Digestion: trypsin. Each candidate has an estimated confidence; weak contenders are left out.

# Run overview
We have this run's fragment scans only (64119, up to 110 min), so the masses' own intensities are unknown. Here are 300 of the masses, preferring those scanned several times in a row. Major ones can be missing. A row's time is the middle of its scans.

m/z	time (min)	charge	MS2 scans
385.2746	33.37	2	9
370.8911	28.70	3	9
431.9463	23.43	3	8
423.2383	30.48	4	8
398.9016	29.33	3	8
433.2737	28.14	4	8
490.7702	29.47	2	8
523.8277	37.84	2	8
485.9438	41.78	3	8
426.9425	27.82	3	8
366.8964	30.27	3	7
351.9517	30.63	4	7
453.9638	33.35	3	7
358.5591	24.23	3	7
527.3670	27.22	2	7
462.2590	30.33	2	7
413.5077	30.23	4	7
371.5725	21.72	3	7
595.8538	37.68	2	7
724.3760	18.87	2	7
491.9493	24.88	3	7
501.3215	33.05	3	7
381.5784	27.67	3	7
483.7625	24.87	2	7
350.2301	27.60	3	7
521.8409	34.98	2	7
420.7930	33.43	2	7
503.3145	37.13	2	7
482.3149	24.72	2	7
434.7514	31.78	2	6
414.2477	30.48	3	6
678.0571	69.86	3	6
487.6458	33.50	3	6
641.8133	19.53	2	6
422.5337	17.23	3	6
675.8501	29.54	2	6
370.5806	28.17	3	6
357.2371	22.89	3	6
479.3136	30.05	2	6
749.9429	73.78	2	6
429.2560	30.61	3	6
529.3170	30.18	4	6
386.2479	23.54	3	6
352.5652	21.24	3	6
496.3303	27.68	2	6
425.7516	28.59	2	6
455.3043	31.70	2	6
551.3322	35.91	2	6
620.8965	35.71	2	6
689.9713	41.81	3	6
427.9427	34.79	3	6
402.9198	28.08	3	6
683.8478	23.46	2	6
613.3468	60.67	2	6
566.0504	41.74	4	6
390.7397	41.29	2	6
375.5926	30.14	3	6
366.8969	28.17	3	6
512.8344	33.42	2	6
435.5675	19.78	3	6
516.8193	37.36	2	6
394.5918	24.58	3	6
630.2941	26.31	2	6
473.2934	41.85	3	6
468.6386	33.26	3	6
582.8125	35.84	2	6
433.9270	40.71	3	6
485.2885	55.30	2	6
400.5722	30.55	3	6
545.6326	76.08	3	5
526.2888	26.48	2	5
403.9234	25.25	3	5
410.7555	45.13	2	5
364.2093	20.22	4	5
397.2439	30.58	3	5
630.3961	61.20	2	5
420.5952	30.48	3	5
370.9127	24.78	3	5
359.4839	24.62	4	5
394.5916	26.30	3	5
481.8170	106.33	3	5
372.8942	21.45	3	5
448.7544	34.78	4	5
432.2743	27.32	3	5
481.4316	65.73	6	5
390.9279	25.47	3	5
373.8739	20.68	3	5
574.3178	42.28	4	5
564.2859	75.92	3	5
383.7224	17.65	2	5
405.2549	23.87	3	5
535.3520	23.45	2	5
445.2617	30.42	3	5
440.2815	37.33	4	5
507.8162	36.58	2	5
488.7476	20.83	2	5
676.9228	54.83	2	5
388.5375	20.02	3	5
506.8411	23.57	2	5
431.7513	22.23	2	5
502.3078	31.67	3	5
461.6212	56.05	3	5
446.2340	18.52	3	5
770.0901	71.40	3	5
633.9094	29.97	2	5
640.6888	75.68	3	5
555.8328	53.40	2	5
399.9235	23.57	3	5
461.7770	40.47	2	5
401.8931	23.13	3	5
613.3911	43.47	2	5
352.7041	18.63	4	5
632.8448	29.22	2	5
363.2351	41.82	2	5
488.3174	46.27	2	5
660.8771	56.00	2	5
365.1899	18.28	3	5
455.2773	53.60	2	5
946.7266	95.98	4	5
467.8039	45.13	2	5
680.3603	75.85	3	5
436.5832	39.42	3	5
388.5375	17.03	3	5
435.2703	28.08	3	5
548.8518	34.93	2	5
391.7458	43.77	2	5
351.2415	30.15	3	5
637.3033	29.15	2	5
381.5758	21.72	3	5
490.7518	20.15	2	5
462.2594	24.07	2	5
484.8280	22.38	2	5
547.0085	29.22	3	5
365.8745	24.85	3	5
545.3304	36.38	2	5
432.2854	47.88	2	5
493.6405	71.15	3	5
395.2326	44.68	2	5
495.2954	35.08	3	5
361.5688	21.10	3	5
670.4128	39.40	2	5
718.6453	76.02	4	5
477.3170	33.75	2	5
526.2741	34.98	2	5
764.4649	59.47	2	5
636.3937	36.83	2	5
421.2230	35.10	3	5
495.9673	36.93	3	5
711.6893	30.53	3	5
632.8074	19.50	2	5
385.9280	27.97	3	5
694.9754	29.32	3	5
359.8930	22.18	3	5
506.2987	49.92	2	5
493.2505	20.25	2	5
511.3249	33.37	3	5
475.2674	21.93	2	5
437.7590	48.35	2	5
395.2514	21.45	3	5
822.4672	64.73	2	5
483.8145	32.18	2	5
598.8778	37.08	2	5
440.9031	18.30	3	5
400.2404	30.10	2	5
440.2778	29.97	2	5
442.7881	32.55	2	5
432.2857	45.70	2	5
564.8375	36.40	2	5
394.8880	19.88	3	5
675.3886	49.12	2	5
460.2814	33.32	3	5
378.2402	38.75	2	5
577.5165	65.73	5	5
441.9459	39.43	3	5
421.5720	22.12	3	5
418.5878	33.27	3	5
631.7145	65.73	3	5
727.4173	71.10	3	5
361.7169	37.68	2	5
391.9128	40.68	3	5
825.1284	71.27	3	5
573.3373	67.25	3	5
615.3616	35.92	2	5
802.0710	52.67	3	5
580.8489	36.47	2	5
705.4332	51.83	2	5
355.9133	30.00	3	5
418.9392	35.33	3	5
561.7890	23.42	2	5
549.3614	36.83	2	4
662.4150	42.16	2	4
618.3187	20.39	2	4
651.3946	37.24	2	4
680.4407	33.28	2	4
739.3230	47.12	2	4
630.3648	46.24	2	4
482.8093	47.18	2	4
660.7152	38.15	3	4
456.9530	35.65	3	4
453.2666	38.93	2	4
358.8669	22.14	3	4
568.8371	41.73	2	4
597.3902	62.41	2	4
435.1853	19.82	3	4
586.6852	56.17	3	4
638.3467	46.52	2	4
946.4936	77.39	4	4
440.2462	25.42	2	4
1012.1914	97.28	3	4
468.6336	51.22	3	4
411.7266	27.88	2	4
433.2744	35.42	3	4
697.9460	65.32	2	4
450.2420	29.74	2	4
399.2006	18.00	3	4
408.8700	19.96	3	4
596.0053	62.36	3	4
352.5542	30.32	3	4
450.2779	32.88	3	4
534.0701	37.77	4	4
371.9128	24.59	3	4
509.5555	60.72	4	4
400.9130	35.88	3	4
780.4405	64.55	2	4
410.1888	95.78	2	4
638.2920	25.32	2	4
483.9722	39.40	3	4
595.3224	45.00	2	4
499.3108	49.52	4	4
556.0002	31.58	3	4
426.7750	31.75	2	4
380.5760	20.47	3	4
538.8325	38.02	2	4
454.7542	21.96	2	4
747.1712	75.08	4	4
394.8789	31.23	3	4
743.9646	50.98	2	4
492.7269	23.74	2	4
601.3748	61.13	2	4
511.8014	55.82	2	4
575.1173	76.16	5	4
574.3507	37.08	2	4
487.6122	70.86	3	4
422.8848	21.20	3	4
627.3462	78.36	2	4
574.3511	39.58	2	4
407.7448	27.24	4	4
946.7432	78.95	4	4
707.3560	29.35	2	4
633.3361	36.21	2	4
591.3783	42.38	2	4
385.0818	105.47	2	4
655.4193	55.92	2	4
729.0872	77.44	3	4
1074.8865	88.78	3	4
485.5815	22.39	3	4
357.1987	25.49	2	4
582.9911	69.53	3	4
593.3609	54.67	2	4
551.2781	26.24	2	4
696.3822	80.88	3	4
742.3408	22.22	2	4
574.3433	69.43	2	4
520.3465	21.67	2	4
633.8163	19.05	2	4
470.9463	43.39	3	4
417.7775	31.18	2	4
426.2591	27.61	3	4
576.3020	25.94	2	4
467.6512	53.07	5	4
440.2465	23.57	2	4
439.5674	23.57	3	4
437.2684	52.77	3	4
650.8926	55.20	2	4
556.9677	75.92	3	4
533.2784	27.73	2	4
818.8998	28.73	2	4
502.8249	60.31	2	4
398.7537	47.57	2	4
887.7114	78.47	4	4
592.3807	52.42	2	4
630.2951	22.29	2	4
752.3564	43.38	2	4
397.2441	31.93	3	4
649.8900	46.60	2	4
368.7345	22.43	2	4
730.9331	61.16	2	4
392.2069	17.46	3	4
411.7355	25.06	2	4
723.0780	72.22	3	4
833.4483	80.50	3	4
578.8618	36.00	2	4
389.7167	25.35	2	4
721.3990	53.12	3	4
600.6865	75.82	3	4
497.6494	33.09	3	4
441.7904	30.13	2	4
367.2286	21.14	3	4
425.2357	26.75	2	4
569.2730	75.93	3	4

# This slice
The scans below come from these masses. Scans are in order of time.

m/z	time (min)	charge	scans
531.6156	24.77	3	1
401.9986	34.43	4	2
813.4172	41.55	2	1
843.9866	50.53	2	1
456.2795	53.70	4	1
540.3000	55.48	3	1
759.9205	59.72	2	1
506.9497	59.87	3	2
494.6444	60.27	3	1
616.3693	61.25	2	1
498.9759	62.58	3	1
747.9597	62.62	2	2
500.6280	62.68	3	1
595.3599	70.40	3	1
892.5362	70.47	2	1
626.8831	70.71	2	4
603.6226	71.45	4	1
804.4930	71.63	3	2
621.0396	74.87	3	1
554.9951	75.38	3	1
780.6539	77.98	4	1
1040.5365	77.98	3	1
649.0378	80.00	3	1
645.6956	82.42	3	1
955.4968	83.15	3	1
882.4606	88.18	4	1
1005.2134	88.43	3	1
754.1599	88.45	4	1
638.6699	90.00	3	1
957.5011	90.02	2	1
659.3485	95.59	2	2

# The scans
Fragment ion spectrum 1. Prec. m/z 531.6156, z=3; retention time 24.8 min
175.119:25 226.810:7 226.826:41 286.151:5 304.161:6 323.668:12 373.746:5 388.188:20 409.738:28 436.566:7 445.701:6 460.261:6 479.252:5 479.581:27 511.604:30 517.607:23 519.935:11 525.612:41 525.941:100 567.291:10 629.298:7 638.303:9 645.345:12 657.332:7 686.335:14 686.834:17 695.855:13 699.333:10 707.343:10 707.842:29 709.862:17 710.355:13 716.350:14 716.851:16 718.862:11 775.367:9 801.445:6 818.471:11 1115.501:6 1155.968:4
Peptide: [TMTpro]-RIEDEGERER
Conf.: confident, 99%
Identified fragments:
y1: 175.119
y2-H2O: 286.151
y2: 304.161
y5++: 323.668
y6++: 388.188
b4++: 409.738
y7++: 445.701
y3: 460.261
p-H2O+++: 525.612
p-NH3+++: 525.941
b7++: 567.291
y5-NH3: 629.298
b8++: 645.345
b9++: 709.862
y6: 775.367
b4-NH3: 801.445
b4: 818.471
y9-NH3: 1115.501

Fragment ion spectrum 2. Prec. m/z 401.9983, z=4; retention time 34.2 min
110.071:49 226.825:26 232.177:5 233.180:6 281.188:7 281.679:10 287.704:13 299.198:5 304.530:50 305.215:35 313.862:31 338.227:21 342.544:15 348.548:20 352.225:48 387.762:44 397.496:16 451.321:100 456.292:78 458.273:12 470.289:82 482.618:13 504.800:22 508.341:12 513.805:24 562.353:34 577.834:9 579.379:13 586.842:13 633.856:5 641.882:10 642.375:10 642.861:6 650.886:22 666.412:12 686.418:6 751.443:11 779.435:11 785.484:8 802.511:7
Peptide: [TMTpro]-LREVHSQK[TMTpro]
Conf.: confident, 99%
Identified fragments:
H immonium: 110.071
y2-NH3++: 281.679
b2++: 287.704
tag ion: 305.215
b5+++: 313.862
b3++: 352.225
p-H2O++++: 397.496
y1: 451.321
b5++: 470.289
b6-H2O++: 504.800
b6++: 513.805
y2-NH3: 562.353
b7++: 577.834
y2: 579.379
y3: 666.412
b3-NH3: 686.418
b4-NH3: 785.484
b4: 802.511

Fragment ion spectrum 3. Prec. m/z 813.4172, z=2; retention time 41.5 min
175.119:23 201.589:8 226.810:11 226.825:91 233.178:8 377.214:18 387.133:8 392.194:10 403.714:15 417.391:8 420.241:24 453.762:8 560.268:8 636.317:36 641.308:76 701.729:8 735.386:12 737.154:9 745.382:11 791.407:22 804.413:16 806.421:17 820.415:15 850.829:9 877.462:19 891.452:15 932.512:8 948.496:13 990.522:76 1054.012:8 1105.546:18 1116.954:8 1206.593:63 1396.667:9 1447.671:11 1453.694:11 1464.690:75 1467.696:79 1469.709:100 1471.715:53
Peptide: [TMTpro]-DTDVAAATAETTR
Conf.: confident, 99%
Identified fragments:
y1: 175.119
y3: 377.214
b1: 420.241
y5-NH3: 560.268
b3: 636.317
b4: 735.386
p-H2O++: 804.413
b5: 806.421
y8: 820.415
b6: 877.462
y9: 891.452
b7: 948.496
y10: 990.522
y11: 1105.546
y12: 1206.593

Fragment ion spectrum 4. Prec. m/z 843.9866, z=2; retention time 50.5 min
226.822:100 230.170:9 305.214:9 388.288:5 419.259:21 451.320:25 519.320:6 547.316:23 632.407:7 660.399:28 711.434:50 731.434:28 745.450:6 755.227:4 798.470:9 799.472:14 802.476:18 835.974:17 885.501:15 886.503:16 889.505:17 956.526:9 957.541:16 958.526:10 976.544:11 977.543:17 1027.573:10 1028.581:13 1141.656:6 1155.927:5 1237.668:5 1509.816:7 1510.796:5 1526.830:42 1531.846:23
Peptide: [TMTpro]-NQLAASSPYK[TMTpro]
Conf.: confident, 99%
Identified fragments:
tag ion: 305.214
b1: 419.259
y1: 451.320
a2: 519.320
b2: 547.316
a3: 632.407
b3: 660.399
y3: 711.434
b4: 731.434
y4: 798.470
b5: 802.476
y5: 885.501
y5 iso1: 886.503
b6: 889.505
y6: 956.526
b7-H2O: 958.526
b7: 976.544
y7: 1027.573
y7 iso1: 1028.581

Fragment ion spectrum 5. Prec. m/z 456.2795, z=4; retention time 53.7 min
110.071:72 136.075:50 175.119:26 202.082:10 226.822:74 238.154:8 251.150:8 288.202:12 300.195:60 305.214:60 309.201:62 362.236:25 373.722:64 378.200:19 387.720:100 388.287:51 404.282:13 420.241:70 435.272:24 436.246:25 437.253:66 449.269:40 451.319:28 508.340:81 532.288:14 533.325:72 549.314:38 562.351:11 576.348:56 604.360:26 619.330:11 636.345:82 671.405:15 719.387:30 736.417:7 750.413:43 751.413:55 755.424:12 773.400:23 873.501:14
Peptide: [TMTpro]-DLADK[TMTpro]YGK[TMTpro]
Conf.: confident, 99%
Identified fragments:
Y immonium: 136.075
tag ion: 305.214
b1: 420.241
y1: 451.319
y2: 508.340
b2: 533.325
b5++: 576.348
b3: 604.360
y3: 671.405
b4: 719.387

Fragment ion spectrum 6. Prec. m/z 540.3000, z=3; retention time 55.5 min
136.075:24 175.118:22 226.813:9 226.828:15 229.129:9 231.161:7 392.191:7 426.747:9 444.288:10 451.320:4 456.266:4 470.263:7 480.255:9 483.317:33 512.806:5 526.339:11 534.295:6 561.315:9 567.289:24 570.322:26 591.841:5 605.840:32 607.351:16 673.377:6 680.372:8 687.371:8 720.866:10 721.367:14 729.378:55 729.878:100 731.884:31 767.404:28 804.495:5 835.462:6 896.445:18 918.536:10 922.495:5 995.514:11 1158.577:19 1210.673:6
Peptide: [TMTpro]-RYVESLSAYAR
Conf.: confident, 99%
Identified fragments:
Y immonium: 136.075
y1: 175.118
y2-NH3: 229.129
b1++: 231.161
y3-NH3: 392.191
b4++: 426.747
b5++: 470.263
y4: 480.255
p-H2O+++: 534.295
b7-H2O++: 561.315
y5: 567.289
b7++: 570.322
b8++: 605.840
b2-NH3: 607.351
y6: 680.372
b9++: 687.371
y7: 767.404
b4-NH3: 835.462
y8: 896.445
b5-NH3: 922.495
y9: 995.514
y10: 1158.577
b8: 1210.673

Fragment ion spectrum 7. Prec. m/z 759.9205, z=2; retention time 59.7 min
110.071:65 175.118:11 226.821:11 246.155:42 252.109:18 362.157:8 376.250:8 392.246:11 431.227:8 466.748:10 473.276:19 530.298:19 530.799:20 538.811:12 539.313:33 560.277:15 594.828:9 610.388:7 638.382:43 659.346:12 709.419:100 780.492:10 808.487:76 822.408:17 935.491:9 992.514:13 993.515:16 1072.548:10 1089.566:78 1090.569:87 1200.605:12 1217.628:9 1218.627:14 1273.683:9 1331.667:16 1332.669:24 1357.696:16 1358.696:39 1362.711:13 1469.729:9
Peptide: [TMTpro]-AAHSFNLLDAR
Conf.: confident, 99%
Identified fragments:
H immonium: 110.071
y1: 175.118
y2: 246.155
b1: 376.250
b6++: 466.748
y8: 935.491
y9: 1072.548
b9: 1273.683

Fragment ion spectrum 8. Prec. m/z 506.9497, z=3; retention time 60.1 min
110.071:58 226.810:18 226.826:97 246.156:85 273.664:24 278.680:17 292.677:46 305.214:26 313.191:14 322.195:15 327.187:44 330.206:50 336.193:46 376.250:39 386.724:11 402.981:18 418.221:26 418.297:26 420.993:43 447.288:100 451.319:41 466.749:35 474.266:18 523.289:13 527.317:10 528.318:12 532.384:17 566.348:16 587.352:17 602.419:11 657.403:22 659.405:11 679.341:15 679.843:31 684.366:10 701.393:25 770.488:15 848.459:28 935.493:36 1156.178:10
The same neutral mass as scan 7, in a different charge state and at about the same time. Shared peaks include scan 7's b1, b6++, y2 and y8.
Peptide: [TMTpro]-AAHSFNLLDAR
Conf.: confident, 99%
Identified fragments:
H immonium: 110.071
y2: 246.156
b3++: 292.677
tag ion: 305.214
b4-H2O++: 327.187
b4++: 336.193
b1: 376.250
b2: 447.288
b6++: 466.749
y4: 474.266
b7++: 523.289
y5: 587.352
y6-NH3: 684.366
y6: 701.393
y7: 848.459
y8: 935.493

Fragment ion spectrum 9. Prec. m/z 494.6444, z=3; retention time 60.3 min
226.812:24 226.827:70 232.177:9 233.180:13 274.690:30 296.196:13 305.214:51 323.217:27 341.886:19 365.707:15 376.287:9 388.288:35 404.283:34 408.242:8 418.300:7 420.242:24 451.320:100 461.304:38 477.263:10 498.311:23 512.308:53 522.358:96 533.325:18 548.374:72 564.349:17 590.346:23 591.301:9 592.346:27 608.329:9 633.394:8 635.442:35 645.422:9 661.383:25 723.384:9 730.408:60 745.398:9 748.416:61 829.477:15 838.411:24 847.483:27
Peptide: [TMTpro]-VEGASVLAK[TMTpro]
Conf.: confident, 99%
Identified fragments:
tag ion: 305.214
a1: 376.287
b1: 404.283
y1: 451.320
y2: 522.358
b2: 533.325
b3: 590.346
y3: 635.442
b4: 661.383
b5-H2O: 730.408
b5: 748.416
b6-H2O: 829.477
b6: 847.483

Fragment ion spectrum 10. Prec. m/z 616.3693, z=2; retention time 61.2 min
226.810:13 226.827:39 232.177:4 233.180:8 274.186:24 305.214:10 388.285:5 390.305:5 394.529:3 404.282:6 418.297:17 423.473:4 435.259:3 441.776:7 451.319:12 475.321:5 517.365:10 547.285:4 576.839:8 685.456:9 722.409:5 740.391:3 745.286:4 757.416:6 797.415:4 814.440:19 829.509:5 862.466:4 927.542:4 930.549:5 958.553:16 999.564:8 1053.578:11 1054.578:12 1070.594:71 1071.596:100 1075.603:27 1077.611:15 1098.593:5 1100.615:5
Peptide: [TMTpro]-LGPLSGEVR
Conf.: confident, 99%
Identified fragments:
y2: 274.186
tag ion: 305.214
a1: 390.305
b1: 418.297
b2: 475.321
y5: 547.285
b4: 685.456
y7-NH3: 740.391
y7: 757.416
y8-NH3: 797.415
y8: 814.440
b6: 829.509
b7: 958.553

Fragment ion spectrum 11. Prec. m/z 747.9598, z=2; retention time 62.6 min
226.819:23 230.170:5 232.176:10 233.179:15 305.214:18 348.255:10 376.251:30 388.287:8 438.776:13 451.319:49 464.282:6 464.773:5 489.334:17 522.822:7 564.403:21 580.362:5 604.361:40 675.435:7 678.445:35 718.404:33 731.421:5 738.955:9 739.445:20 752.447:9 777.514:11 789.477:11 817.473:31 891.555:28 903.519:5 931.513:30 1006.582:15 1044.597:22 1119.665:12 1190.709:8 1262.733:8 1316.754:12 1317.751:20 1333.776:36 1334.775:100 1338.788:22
Peptide: [TMTpro]-ALDNVNLK[TMTpro]
Conf.: tentative, 50%
Runners-up: [TMTpro]-ALDNVNIK[TMTpro] (tentative, 50%)
Mass alone cannot separate the I and L versions.
Identified fragments for the leading candidate:
tag ion: 305.214
a1: 348.255
b1: 376.251
y1: 451.319
b2: 489.334
y2: 564.403
b3: 604.361
y3: 678.445
b4: 718.404
p-H2O++: 738.955
p-NH3++: 739.445
y4: 777.514
a5: 789.477
b5: 817.473
y5: 891.555
a6: 903.519
b6: 931.513
y6: 1006.582
b7: 1044.597
y7: 1119.665

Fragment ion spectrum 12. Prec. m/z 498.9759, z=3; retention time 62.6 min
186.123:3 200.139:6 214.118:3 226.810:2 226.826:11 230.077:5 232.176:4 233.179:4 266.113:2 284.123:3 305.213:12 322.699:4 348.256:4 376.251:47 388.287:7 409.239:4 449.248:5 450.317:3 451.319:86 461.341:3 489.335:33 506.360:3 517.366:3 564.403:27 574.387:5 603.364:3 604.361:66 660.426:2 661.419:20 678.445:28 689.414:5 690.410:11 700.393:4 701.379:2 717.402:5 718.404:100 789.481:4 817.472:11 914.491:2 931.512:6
Peptide: [TMTpro]-ALDNVNLK[TMTpro]
Conf.: tentative, 50%
Runners-up: [TMTpro]-ALDNVNIK[TMTpro] (tentative, 50%)
Mass alone cannot separate the I and L versions.
Identified fragments for the leading candidate:
int(NV-CO): 186.123
int(NV): 214.118
int(DN): 230.077
tag ion: 305.213
a1: 348.256
b1: 376.251
y1: 451.319
a2: 461.341
b2: 489.335
y2: 564.403
b3: 604.361
y3-NH3: 661.419
y3: 678.445
a4: 690.410
b4-H2O: 700.393
b4-NH3: 701.379
b4: 718.404
a5: 789.481
b5: 817.472
b6-NH3: 914.491
b6: 931.512

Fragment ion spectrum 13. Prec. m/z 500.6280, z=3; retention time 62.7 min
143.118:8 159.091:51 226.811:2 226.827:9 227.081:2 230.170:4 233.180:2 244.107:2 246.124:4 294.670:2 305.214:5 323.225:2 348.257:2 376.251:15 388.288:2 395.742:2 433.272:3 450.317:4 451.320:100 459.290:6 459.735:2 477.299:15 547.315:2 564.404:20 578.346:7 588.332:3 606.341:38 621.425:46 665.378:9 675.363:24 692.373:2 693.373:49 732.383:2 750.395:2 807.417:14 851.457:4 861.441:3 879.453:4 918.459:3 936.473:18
Peptide: [TMTpro]-ATESWGIK[TMTpro]
Conf.: confident, 99%
Identified fragments:
W immonium: 159.091
int(WG): 244.107
tag ion: 305.214
a1: 348.257
b1: 376.251
y4-NH3++: 395.742
y1: 451.320
b2-H2O: 459.290
b2: 477.299
y2: 564.404
a3: 578.346
b3-H2O: 588.332
b3: 606.341
y3: 621.425
a4: 665.378
b4-H2O: 675.363
b4: 693.373
a5: 851.457
b5-H2O: 861.441
b5: 879.453
b6-H2O: 918.459
b6: 936.473

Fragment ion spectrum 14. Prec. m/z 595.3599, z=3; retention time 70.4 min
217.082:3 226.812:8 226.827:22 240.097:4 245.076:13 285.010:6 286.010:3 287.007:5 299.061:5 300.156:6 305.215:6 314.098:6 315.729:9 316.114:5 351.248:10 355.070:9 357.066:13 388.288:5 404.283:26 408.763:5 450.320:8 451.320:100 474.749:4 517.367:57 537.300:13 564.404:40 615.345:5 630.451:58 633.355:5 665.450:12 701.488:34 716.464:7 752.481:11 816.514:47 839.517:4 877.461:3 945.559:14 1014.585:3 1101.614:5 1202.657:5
Peptide: [TMTpro]-VLLADESSTIK[TMTpro]
Conf.: confident, 99%
Identified fragments:
int(ES): 217.082
int(DE): 245.076
int(LAD): 300.156
tag ion: 305.215
int(ADE): 316.114
b1: 404.283
y1: 451.320
b2: 517.367
y2: 564.404
b3: 630.451
y3: 665.450
b4: 701.488
y4: 752.481
b5: 816.514
y5: 839.517
b6: 945.559
b7-H2O: 1014.585
b8-H2O: 1101.614
b9-H2O: 1202.657

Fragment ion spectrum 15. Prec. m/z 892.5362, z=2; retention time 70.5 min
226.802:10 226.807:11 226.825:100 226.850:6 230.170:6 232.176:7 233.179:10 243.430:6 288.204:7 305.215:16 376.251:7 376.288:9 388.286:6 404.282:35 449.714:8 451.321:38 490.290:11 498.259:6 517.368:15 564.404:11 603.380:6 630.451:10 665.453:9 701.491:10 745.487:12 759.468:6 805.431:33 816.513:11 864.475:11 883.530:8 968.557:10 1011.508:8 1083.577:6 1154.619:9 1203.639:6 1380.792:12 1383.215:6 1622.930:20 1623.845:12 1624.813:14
Same neutral mass as scan 14, at another charge and at about the same time. Shared peaks include that scan's b1, b2, b3, b4, b5, y1, y2 and y3.
Peptide: [TMTpro]-VLLADESSTIK[TMTpro]
Conf.: confident, 99%
Identified fragments:
tag ion: 305.215
a1: 376.288
b1: 404.282
y1: 451.321
b2: 517.368
y2: 564.404
b3: 630.451
y3: 665.453
b4: 701.491
b5: 816.513
p-H2O++: 883.530
y6: 968.557
y7: 1083.577
y8: 1154.619
y10: 1380.792

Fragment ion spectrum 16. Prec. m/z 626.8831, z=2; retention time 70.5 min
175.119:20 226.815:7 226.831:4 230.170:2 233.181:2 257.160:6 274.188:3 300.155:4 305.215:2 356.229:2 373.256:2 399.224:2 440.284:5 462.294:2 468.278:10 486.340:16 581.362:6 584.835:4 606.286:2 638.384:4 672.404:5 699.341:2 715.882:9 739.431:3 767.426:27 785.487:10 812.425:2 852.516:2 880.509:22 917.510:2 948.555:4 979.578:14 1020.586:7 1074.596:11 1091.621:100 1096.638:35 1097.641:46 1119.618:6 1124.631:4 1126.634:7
Peptide: [TMTpro]-YIGELVVR
Conf.: confident, 99%
Identified fragments:
y1: 175.119
y2-NH3: 257.160
y2: 274.188
int(IGE): 300.155
tag ion: 305.215
y3-NH3: 356.229
y3: 373.256
int(GELV): 399.224
a1: 440.284
b1: 468.278
y4: 486.340
b2: 581.362
b3: 638.384
y6: 672.404
a4: 739.431
b4: 767.426
y7: 785.487
a5: 852.516
b5: 880.509
b6: 979.578

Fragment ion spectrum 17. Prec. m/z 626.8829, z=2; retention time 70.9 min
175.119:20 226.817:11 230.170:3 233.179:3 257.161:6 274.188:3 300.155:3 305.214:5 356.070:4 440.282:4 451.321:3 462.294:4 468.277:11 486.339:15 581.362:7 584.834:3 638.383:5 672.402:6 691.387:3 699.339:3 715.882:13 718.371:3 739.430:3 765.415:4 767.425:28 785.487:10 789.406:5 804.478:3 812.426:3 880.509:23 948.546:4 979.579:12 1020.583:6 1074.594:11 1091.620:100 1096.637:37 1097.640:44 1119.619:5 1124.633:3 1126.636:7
The same precursor as scan 16 and at about the same time. Recurring here: that scan's b4, b5, b6, y1, y2, y4, y6 and y7.
Peptide: [TMTpro]-YIGELVVR
Conf.: confident, 99%
Identified fragments:
y1: 175.119
y2-NH3: 257.161
y2: 274.188
int(IGE): 300.155
tag ion: 305.214
a1: 440.282
b1: 468.277
y4: 486.339
b2: 581.362
b3: 638.383
y6: 672.402
a4: 739.430
b4: 767.425
y7: 785.487
b5: 880.509
b6: 979.579

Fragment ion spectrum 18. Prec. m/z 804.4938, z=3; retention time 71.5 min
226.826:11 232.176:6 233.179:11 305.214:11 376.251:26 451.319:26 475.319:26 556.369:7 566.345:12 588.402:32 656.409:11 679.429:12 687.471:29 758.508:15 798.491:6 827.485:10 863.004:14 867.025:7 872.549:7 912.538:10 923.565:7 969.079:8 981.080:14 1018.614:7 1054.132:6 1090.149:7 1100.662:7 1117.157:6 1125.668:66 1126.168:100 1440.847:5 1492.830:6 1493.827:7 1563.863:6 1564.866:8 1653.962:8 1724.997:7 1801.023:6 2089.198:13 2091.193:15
Peptide: [TMTpro]-AVLVAGGVEAEK[TMTpro]LDK[TMTpro]
Conf.: confident, 99%
Identified fragments:
tag ion: 305.214
b1: 376.251
y1: 451.319
b2: 475.319
y4++: 556.369
y2: 566.345
b3: 588.402
y6++: 656.409
y3: 679.429
b4: 687.471
b5: 758.508
p-H2O+++: 798.491
y10++: 827.485
y11++: 863.004
b12++: 867.025
b7: 872.549
y12++: 912.538
b13++: 923.565
y13++: 969.079
b14++: 981.080
y14++: 1018.614
b9: 1100.662
y7: 1440.847
y10: 1653.962
y11: 1724.997

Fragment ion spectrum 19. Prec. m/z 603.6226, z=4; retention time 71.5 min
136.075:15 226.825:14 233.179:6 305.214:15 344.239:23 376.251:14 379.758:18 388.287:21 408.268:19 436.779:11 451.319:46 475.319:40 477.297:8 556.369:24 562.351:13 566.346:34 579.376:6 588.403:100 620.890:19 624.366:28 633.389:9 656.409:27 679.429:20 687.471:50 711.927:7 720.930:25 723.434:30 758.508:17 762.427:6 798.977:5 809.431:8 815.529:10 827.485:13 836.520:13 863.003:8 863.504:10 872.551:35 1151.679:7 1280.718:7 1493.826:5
The same neutral mass as scan 18, at another charge and at about the same time. The peaks in common include scan 18's b7, y1, y2, y3, y4++, y6++, y10++ and y11++.
Peptide: [TMTpro]-AVLVAGGVEAEK[TMTpro]LDK[TMTpro]
Conf.: confident, 99%
Identified fragments:
tag ion: 305.214
b1: 376.251
y1: 451.319
b2: 475.319
y4++: 556.369
int(EK[TMTpro]): 562.351
y2: 566.346
b3: 588.403
y5++: 620.890
int(AEK[TMTpro]): 633.389
y6++: 656.409
y3: 679.429
b4: 687.471
y7-H2O++: 711.927
y7++: 720.930
b5: 758.508
int(EAEK[TMTpro]): 762.427
y9++: 798.977
b6: 815.529
y10++: 827.485
y11++: 863.003
y11++ iso1: 863.504
b7: 872.551

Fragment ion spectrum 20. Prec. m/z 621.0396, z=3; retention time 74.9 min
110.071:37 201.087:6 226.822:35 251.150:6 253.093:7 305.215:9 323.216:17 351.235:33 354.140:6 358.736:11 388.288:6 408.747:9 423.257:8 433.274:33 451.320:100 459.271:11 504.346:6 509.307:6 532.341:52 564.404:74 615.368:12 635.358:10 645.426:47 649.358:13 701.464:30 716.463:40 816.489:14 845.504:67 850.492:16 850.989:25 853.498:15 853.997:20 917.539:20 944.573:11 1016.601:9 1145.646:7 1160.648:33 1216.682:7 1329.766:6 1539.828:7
Peptide: [TMTpro]-QVLAEVTDHLK[TMTpro]
Conf.: confident, 99%
Identified fragments:
H immonium: 110.071
int(AE): 201.087
int(HL): 251.150
int(DH): 253.093
tag ion: 305.215
y3++: 351.235
int(TDH): 354.140
y4++: 408.747
b1: 433.274
y1: 451.320
y5++: 459.271
a2: 504.346
b2: 532.341
y2: 564.404
p-NH3+++: 615.368
b3: 645.426
b9++: 649.358
y3: 701.464
b4: 716.463
y4: 816.489
b5: 845.504
y5: 917.539
b6: 944.573
y6: 1016.601
y7: 1145.646
b8: 1160.648
y8: 1216.682
y9: 1329.766

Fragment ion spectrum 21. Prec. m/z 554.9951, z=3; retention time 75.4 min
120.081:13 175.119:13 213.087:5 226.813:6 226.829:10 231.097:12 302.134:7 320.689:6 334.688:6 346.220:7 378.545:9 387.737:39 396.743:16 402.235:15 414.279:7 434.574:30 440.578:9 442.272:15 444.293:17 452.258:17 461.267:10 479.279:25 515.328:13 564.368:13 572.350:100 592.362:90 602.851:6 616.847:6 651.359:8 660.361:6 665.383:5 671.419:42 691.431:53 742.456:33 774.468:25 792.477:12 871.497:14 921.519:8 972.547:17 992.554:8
Peptide: [TMTpro]-SSLVTEAVGAGLVR
Conf.: confident, 99%
Identified fragments:
y1: 175.119
int(TE-H2O): 213.087
int(TE): 231.097
int(TEA): 302.134
y4: 444.293
b2-H2O: 461.267
b2: 479.279
y5: 515.328
a3: 564.368
y6: 572.350
b3: 592.362
y7: 671.419
b4: 691.431
y8: 742.456
b5-H2O: 774.468
b5: 792.477
y9: 871.497
b6: 921.519
y10: 972.547
b7: 992.554

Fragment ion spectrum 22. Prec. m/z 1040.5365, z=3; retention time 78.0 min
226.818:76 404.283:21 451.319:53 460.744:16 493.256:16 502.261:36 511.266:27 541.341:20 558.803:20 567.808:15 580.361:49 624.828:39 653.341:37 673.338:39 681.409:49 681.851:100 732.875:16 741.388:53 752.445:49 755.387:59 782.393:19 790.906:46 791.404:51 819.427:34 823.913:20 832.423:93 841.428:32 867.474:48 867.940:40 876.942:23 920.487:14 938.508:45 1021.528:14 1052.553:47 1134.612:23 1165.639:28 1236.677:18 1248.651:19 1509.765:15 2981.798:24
Peptide: [TMTpro]-VHYDTTLNGGFATAMALNADATEK[TMTpro]
Conf.: confident, 99%
Identified fragments:
b1: 404.283
y1: 451.319
b5++: 460.744
b6-H2O++: 502.261
b6++: 511.266
b2: 541.341
b7-H2O++: 558.803
b7++: 567.808
y2: 580.361
b8++: 624.828
b9++: 653.341
b10-NH3++: 673.338
y3: 681.409
b10++: 681.851
y4: 752.445
b11++: 755.387
b12-NH3++: 782.393
b12++: 790.906
b12++ iso1: 791.404
b4: 819.427
b13-H2O++: 832.423
b13++: 841.428
y5: 867.474
b14-H2O++: 867.940
b14++: 876.942
b5: 920.487
y6: 938.508
b6: 1021.528
y7: 1052.553
b7: 1134.612
y8: 1165.639
y9: 1236.677
b8: 1248.651
b11: 1509.765

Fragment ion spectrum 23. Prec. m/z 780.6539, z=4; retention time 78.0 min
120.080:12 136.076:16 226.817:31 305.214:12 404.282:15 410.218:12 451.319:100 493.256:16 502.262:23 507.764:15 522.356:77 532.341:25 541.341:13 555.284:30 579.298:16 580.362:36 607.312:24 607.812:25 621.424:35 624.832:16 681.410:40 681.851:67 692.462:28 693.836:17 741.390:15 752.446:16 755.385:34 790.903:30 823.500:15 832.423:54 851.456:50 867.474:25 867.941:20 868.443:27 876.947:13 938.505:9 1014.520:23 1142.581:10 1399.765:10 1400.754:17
Same neutral mass as scan 22, in a different charge state and at about the same time. The peaks in common include scan 22's b12++, b14++, y1, y2, y3, y4, y5 and y6.
Peptide: [TMTpro]-VHYDTTLNGGFATAMALNADATEK[TMTpro]
Conf.: confident, 99%
Identified fragments:
F immonium: 120.080
Y immonium: 136.076
tag ion: 305.214
b1: 404.282
b4++: 410.218
y1: 451.319
b6-H2O++: 502.262
b2: 541.341
y2: 580.362
b8++: 624.832
y3: 681.410
b10++: 681.851
y4: 752.446
b11++: 755.385
b12++: 790.903
b13-H2O++: 832.423
y5: 867.474
b14-H2O++: 867.941
b14-H2O++ iso1: 868.443
b14++: 876.947
y6: 938.505
y20-NH3++: 1142.581

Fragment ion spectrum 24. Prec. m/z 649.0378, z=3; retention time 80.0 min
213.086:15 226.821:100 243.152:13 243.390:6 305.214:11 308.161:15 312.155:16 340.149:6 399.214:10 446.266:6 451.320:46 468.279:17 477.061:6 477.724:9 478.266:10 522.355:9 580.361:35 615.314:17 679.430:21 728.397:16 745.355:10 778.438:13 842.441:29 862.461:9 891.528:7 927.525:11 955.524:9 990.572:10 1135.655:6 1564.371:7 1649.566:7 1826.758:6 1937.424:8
Peptide: [TMTpro]-YM[Oxidation]LNLPDVVEK[TMTpro]
Conf.: confident, 99%
Identified fragments:
tag ion: 305.214
int(PDV): 312.155
y1: 451.320
b1: 468.279
y2: 580.361
b2: 615.314
y3: 679.430
b3: 728.397
b4-CH4SO: 778.438
b4: 842.441
b5-CH4SO: 891.528
a5: 927.525
b5: 955.524
y6: 990.572

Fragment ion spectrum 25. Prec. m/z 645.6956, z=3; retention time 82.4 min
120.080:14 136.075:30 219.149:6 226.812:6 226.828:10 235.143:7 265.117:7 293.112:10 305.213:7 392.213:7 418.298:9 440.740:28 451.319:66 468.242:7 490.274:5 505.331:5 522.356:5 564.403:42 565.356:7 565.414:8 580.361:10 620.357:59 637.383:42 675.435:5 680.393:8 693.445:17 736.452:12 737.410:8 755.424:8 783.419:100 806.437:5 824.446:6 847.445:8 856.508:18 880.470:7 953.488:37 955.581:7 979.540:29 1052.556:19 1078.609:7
Peptide: unknown

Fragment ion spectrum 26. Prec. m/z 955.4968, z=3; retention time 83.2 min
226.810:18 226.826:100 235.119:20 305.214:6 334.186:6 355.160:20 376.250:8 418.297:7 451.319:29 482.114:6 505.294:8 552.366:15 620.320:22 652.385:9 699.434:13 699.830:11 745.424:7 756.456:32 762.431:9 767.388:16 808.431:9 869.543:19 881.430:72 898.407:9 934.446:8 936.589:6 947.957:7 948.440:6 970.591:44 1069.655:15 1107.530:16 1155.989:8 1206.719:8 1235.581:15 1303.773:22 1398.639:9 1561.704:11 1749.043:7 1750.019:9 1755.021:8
Peptide: [TMTpro]-AEDFNPEQYYPHVTLGFTK[TMTpro]
Conf.: confident, 99%
Identified fragments:
int(PH): 235.119
tag ion: 305.214
int(PHV): 334.186
int(PEQ): 355.160
b1: 376.250
y1: 451.319
b2: 505.294
y2: 552.366
b3: 620.320
y9++: 652.385
y3: 699.434
y4: 756.456
b4: 767.388
y5: 869.543
b5: 881.430
b12++: 898.407
b13++: 947.957
y6: 970.591
y7: 1069.655
b7: 1107.530
y8: 1206.719
b8: 1235.581
y9: 1303.773
b9: 1398.639
b10: 1561.704

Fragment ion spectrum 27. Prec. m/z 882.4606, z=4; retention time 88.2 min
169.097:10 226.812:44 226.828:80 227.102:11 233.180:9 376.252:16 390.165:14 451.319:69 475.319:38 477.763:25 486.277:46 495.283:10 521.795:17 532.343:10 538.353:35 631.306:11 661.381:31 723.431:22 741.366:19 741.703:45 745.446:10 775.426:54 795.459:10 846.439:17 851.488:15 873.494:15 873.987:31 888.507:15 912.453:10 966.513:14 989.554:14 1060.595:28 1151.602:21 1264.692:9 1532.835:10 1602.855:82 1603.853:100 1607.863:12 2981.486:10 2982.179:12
Peptide: [TMTpro]-AVGENLTAPAMPEYLQSWINADQGQSK[TMTpro]
Conf.: confident, 99%
Identified fragments:
b1: 376.252
int(PEY): 390.165
y1: 451.319
b2: 475.319
b3: 532.343
y2: 538.353
int(PEYLQ): 631.306
b4: 661.381
y4: 723.431
b5: 775.426
y5: 851.488
b6: 888.507
y6: 966.513
b7: 989.554
b8: 1060.595
y8: 1151.602
y9: 1264.692

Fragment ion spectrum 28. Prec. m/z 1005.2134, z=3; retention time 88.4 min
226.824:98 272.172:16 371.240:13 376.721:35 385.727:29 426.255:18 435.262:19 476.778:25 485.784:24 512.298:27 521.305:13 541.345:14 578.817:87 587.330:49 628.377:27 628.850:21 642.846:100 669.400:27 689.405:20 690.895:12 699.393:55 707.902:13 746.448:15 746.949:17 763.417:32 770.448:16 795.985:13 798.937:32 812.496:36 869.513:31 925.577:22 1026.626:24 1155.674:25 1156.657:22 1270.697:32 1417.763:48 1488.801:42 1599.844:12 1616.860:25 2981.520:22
Peptide: [TMTpro]-LNHTVTADQLQAFDETILASGIVPR
Conf.: confident, 99%
Identified fragments:
y2: 272.172
y3: 371.240
b4-H2O++: 376.721
b4++: 385.727
b5-H2O++: 426.255
b5++: 435.262
b6-H2O++: 476.778
b6++: 485.784
b7-H2O++: 512.298
b7++: 521.305
y5: 541.345
b8++: 578.817
y6: 628.377
b9++: 642.846
b3: 669.400
b10++: 699.393
b11++: 763.417
b4: 770.448
b12++: 798.937
y8: 812.496
b5: 869.513
y9: 925.577
y10: 1026.626
y11: 1155.674
y12: 1270.697
y13: 1417.763
y14: 1488.801
y15-NH3: 1599.844
y15: 1616.860

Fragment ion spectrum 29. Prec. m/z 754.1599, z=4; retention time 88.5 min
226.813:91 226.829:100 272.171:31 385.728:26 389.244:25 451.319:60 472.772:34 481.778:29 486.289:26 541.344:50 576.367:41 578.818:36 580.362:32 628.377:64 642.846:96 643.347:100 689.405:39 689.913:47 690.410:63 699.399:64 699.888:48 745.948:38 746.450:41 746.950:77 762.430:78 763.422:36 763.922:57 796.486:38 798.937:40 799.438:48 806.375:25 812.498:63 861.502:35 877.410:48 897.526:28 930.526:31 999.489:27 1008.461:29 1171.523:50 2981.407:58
Same neutral mass as scan 28, at another charge and at about the same time. The peaks in common include scan 28's b8++, b9++, b11++, b12++, y2, y5, y6 and y8.
Peptide: [TMTpro]-LNHTVTADQLQAFDETILASGIVPR
Conf.: fairly confident, 90%
Identified fragments:
y2: 272.171
b4++: 385.728
y5: 541.344
b8++: 578.818
y6: 628.377
b9++: 642.846
b9++ iso1: 643.347
b11++: 763.422
b11++ iso1: 763.922
b12++: 798.937
b12++ iso1: 799.438
y8: 812.498

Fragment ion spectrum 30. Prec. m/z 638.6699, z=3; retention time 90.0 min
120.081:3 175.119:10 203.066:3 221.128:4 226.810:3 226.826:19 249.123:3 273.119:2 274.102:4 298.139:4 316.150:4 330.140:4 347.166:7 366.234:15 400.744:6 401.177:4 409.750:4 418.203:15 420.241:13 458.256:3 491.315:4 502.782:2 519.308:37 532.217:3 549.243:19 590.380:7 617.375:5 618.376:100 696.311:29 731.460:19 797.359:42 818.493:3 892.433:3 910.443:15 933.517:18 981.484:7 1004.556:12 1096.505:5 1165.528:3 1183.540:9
Peptide: [TMTpro]-DVVISDALTFMAGDR
Conf.: confident, 99%
Identified fragments:
F immonium: 120.081
y1: 175.119
int(SD): 203.066
int(TF-CO): 221.128
int(TF): 249.123
y2-NH3: 273.119
int(SDA): 274.102
int(ISD-H2O): 298.139
int(ISD): 316.150
y3-NH3: 330.140
y3: 347.166
y4-NH3: 401.177
y4: 418.203
b1: 420.241
a2: 491.315
b2: 519.308
y5-NH3: 532.217
y5: 549.243
a3: 590.380
b3: 618.376
y6: 696.311
b4: 731.460
y7: 797.359
b5: 818.493
y8-H2O: 892.433
y8: 910.443
b6: 933.517
y9: 981.484
b7: 1004.556
y10: 1096.505
y11-H2O: 1165.528
y11: 1183.540

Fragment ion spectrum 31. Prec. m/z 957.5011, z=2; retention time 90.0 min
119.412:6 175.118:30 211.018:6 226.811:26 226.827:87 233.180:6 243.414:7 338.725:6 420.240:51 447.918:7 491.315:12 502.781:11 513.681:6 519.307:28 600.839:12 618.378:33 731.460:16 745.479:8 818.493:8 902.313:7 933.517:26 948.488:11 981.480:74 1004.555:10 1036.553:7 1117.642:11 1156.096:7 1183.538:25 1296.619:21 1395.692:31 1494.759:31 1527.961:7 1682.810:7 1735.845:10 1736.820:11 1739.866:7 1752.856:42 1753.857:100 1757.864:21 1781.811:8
The same neutral mass as scan 30, at another charge and at about the same time. Recurring here: scan 30's b3, b4, b5, b6, b7, y1, y9 and y11.
Peptide: [TMTpro]-DVVISDALTFMAGDR
Conf.: confident, 99%
Identified fragments:
y1: 175.118
b1: 420.240
a2: 491.315
b2: 519.307
b3: 618.378
b4: 731.460
b5: 818.493
b6: 933.517
p-H2O++: 948.488
y9: 981.480
b7: 1004.555
b8: 1117.642
y11: 1183.538
y12: 1296.619
y13: 1395.692
y14: 1494.759
b14: 1739.866

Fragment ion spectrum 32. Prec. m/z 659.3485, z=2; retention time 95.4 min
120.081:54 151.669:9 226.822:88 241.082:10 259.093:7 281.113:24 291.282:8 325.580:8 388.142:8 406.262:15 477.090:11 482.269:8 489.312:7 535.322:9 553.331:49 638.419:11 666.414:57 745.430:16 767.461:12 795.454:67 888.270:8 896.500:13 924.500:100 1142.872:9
Peptide: [TMTpro]-TFLEELFD
Conf.: confident, 99%
Identified fragments:
F immonium: 120.081
int(EE-H2O): 241.082
int(EE): 259.093
y2: 281.113
b1: 406.262
b2-H2O: 535.322
b2: 553.331
a3: 638.419
b3: 666.414
a4: 767.461
b4: 795.454
a5: 896.500
b5: 924.500

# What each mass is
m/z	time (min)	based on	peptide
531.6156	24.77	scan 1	[TMTpro]-RIEDEGERER
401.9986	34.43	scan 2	[TMTpro]-LREVHSQK[TMTpro]
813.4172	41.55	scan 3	[TMTpro]-DTDVAAATAETTR
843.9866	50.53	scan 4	[TMTpro]-NQLAASSPYK[TMTpro]
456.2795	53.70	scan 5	[TMTpro]-DLADK[TMTpro]YGK[TMTpro]
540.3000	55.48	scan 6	[TMTpro]-RYVESLSAYAR
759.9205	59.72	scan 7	[TMTpro]-AAHSFNLLDAR
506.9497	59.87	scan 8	[TMTpro]-AAHSFNLLDAR
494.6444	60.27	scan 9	[TMTpro]-VEGASVLAK[TMTpro]
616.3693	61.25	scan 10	[TMTpro]-LGPLSGEVR
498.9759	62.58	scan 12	[TMTpro]-ALDNVNLK[TMTpro] (I or L uncertain)
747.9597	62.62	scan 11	[TMTpro]-ALDNVNLK[TMTpro] (I or L uncertain)
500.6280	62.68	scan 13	[TMTpro]-ATESWGIK[TMTpro]
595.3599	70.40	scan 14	[TMTpro]-VLLADESSTIK[TMTpro]
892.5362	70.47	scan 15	[TMTpro]-VLLADESSTIK[TMTpro]
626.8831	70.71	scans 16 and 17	[TMTpro]-YIGELVVR
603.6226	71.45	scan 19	[TMTpro]-AVLVAGGVEAEK[TMTpro]LDK[TMTpro]
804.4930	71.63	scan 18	[TMTpro]-AVLVAGGVEAEK[TMTpro]LDK[TMTpro]
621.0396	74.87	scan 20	[TMTpro]-QVLAEVTDHLK[TMTpro]
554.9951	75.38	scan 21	[TMTpro]-SSLVTEAVGAGLVR
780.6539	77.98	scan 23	[TMTpro]-VHYDTTLNGGFATAMALNADATEK[TMTpro]
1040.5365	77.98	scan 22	[TMTpro]-VHYDTTLNGGFATAMALNADATEK[TMTpro]
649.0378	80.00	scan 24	[TMTpro]-YM[Oxidation]LNLPDVVEK[TMTpro]
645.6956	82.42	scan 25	unassigned
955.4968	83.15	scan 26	[TMTpro]-AEDFNPEQYYPHVTLGFTK[TMTpro]
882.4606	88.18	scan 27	[TMTpro]-AVGENLTAPAMPEYLQSWINADQGQSK[TMTpro]
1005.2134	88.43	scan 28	[TMTpro]-LNHTVTADQLQAFDETILASGIVPR
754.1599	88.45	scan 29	[TMTpro]-LNHTVTADQLQAFDETILASGIVPR
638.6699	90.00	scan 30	[TMTpro]-DVVISDALTFMAGDR
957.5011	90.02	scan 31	[TMTpro]-DVVISDALTFMAGDR
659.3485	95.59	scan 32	[TMTpro]-TFLEELFD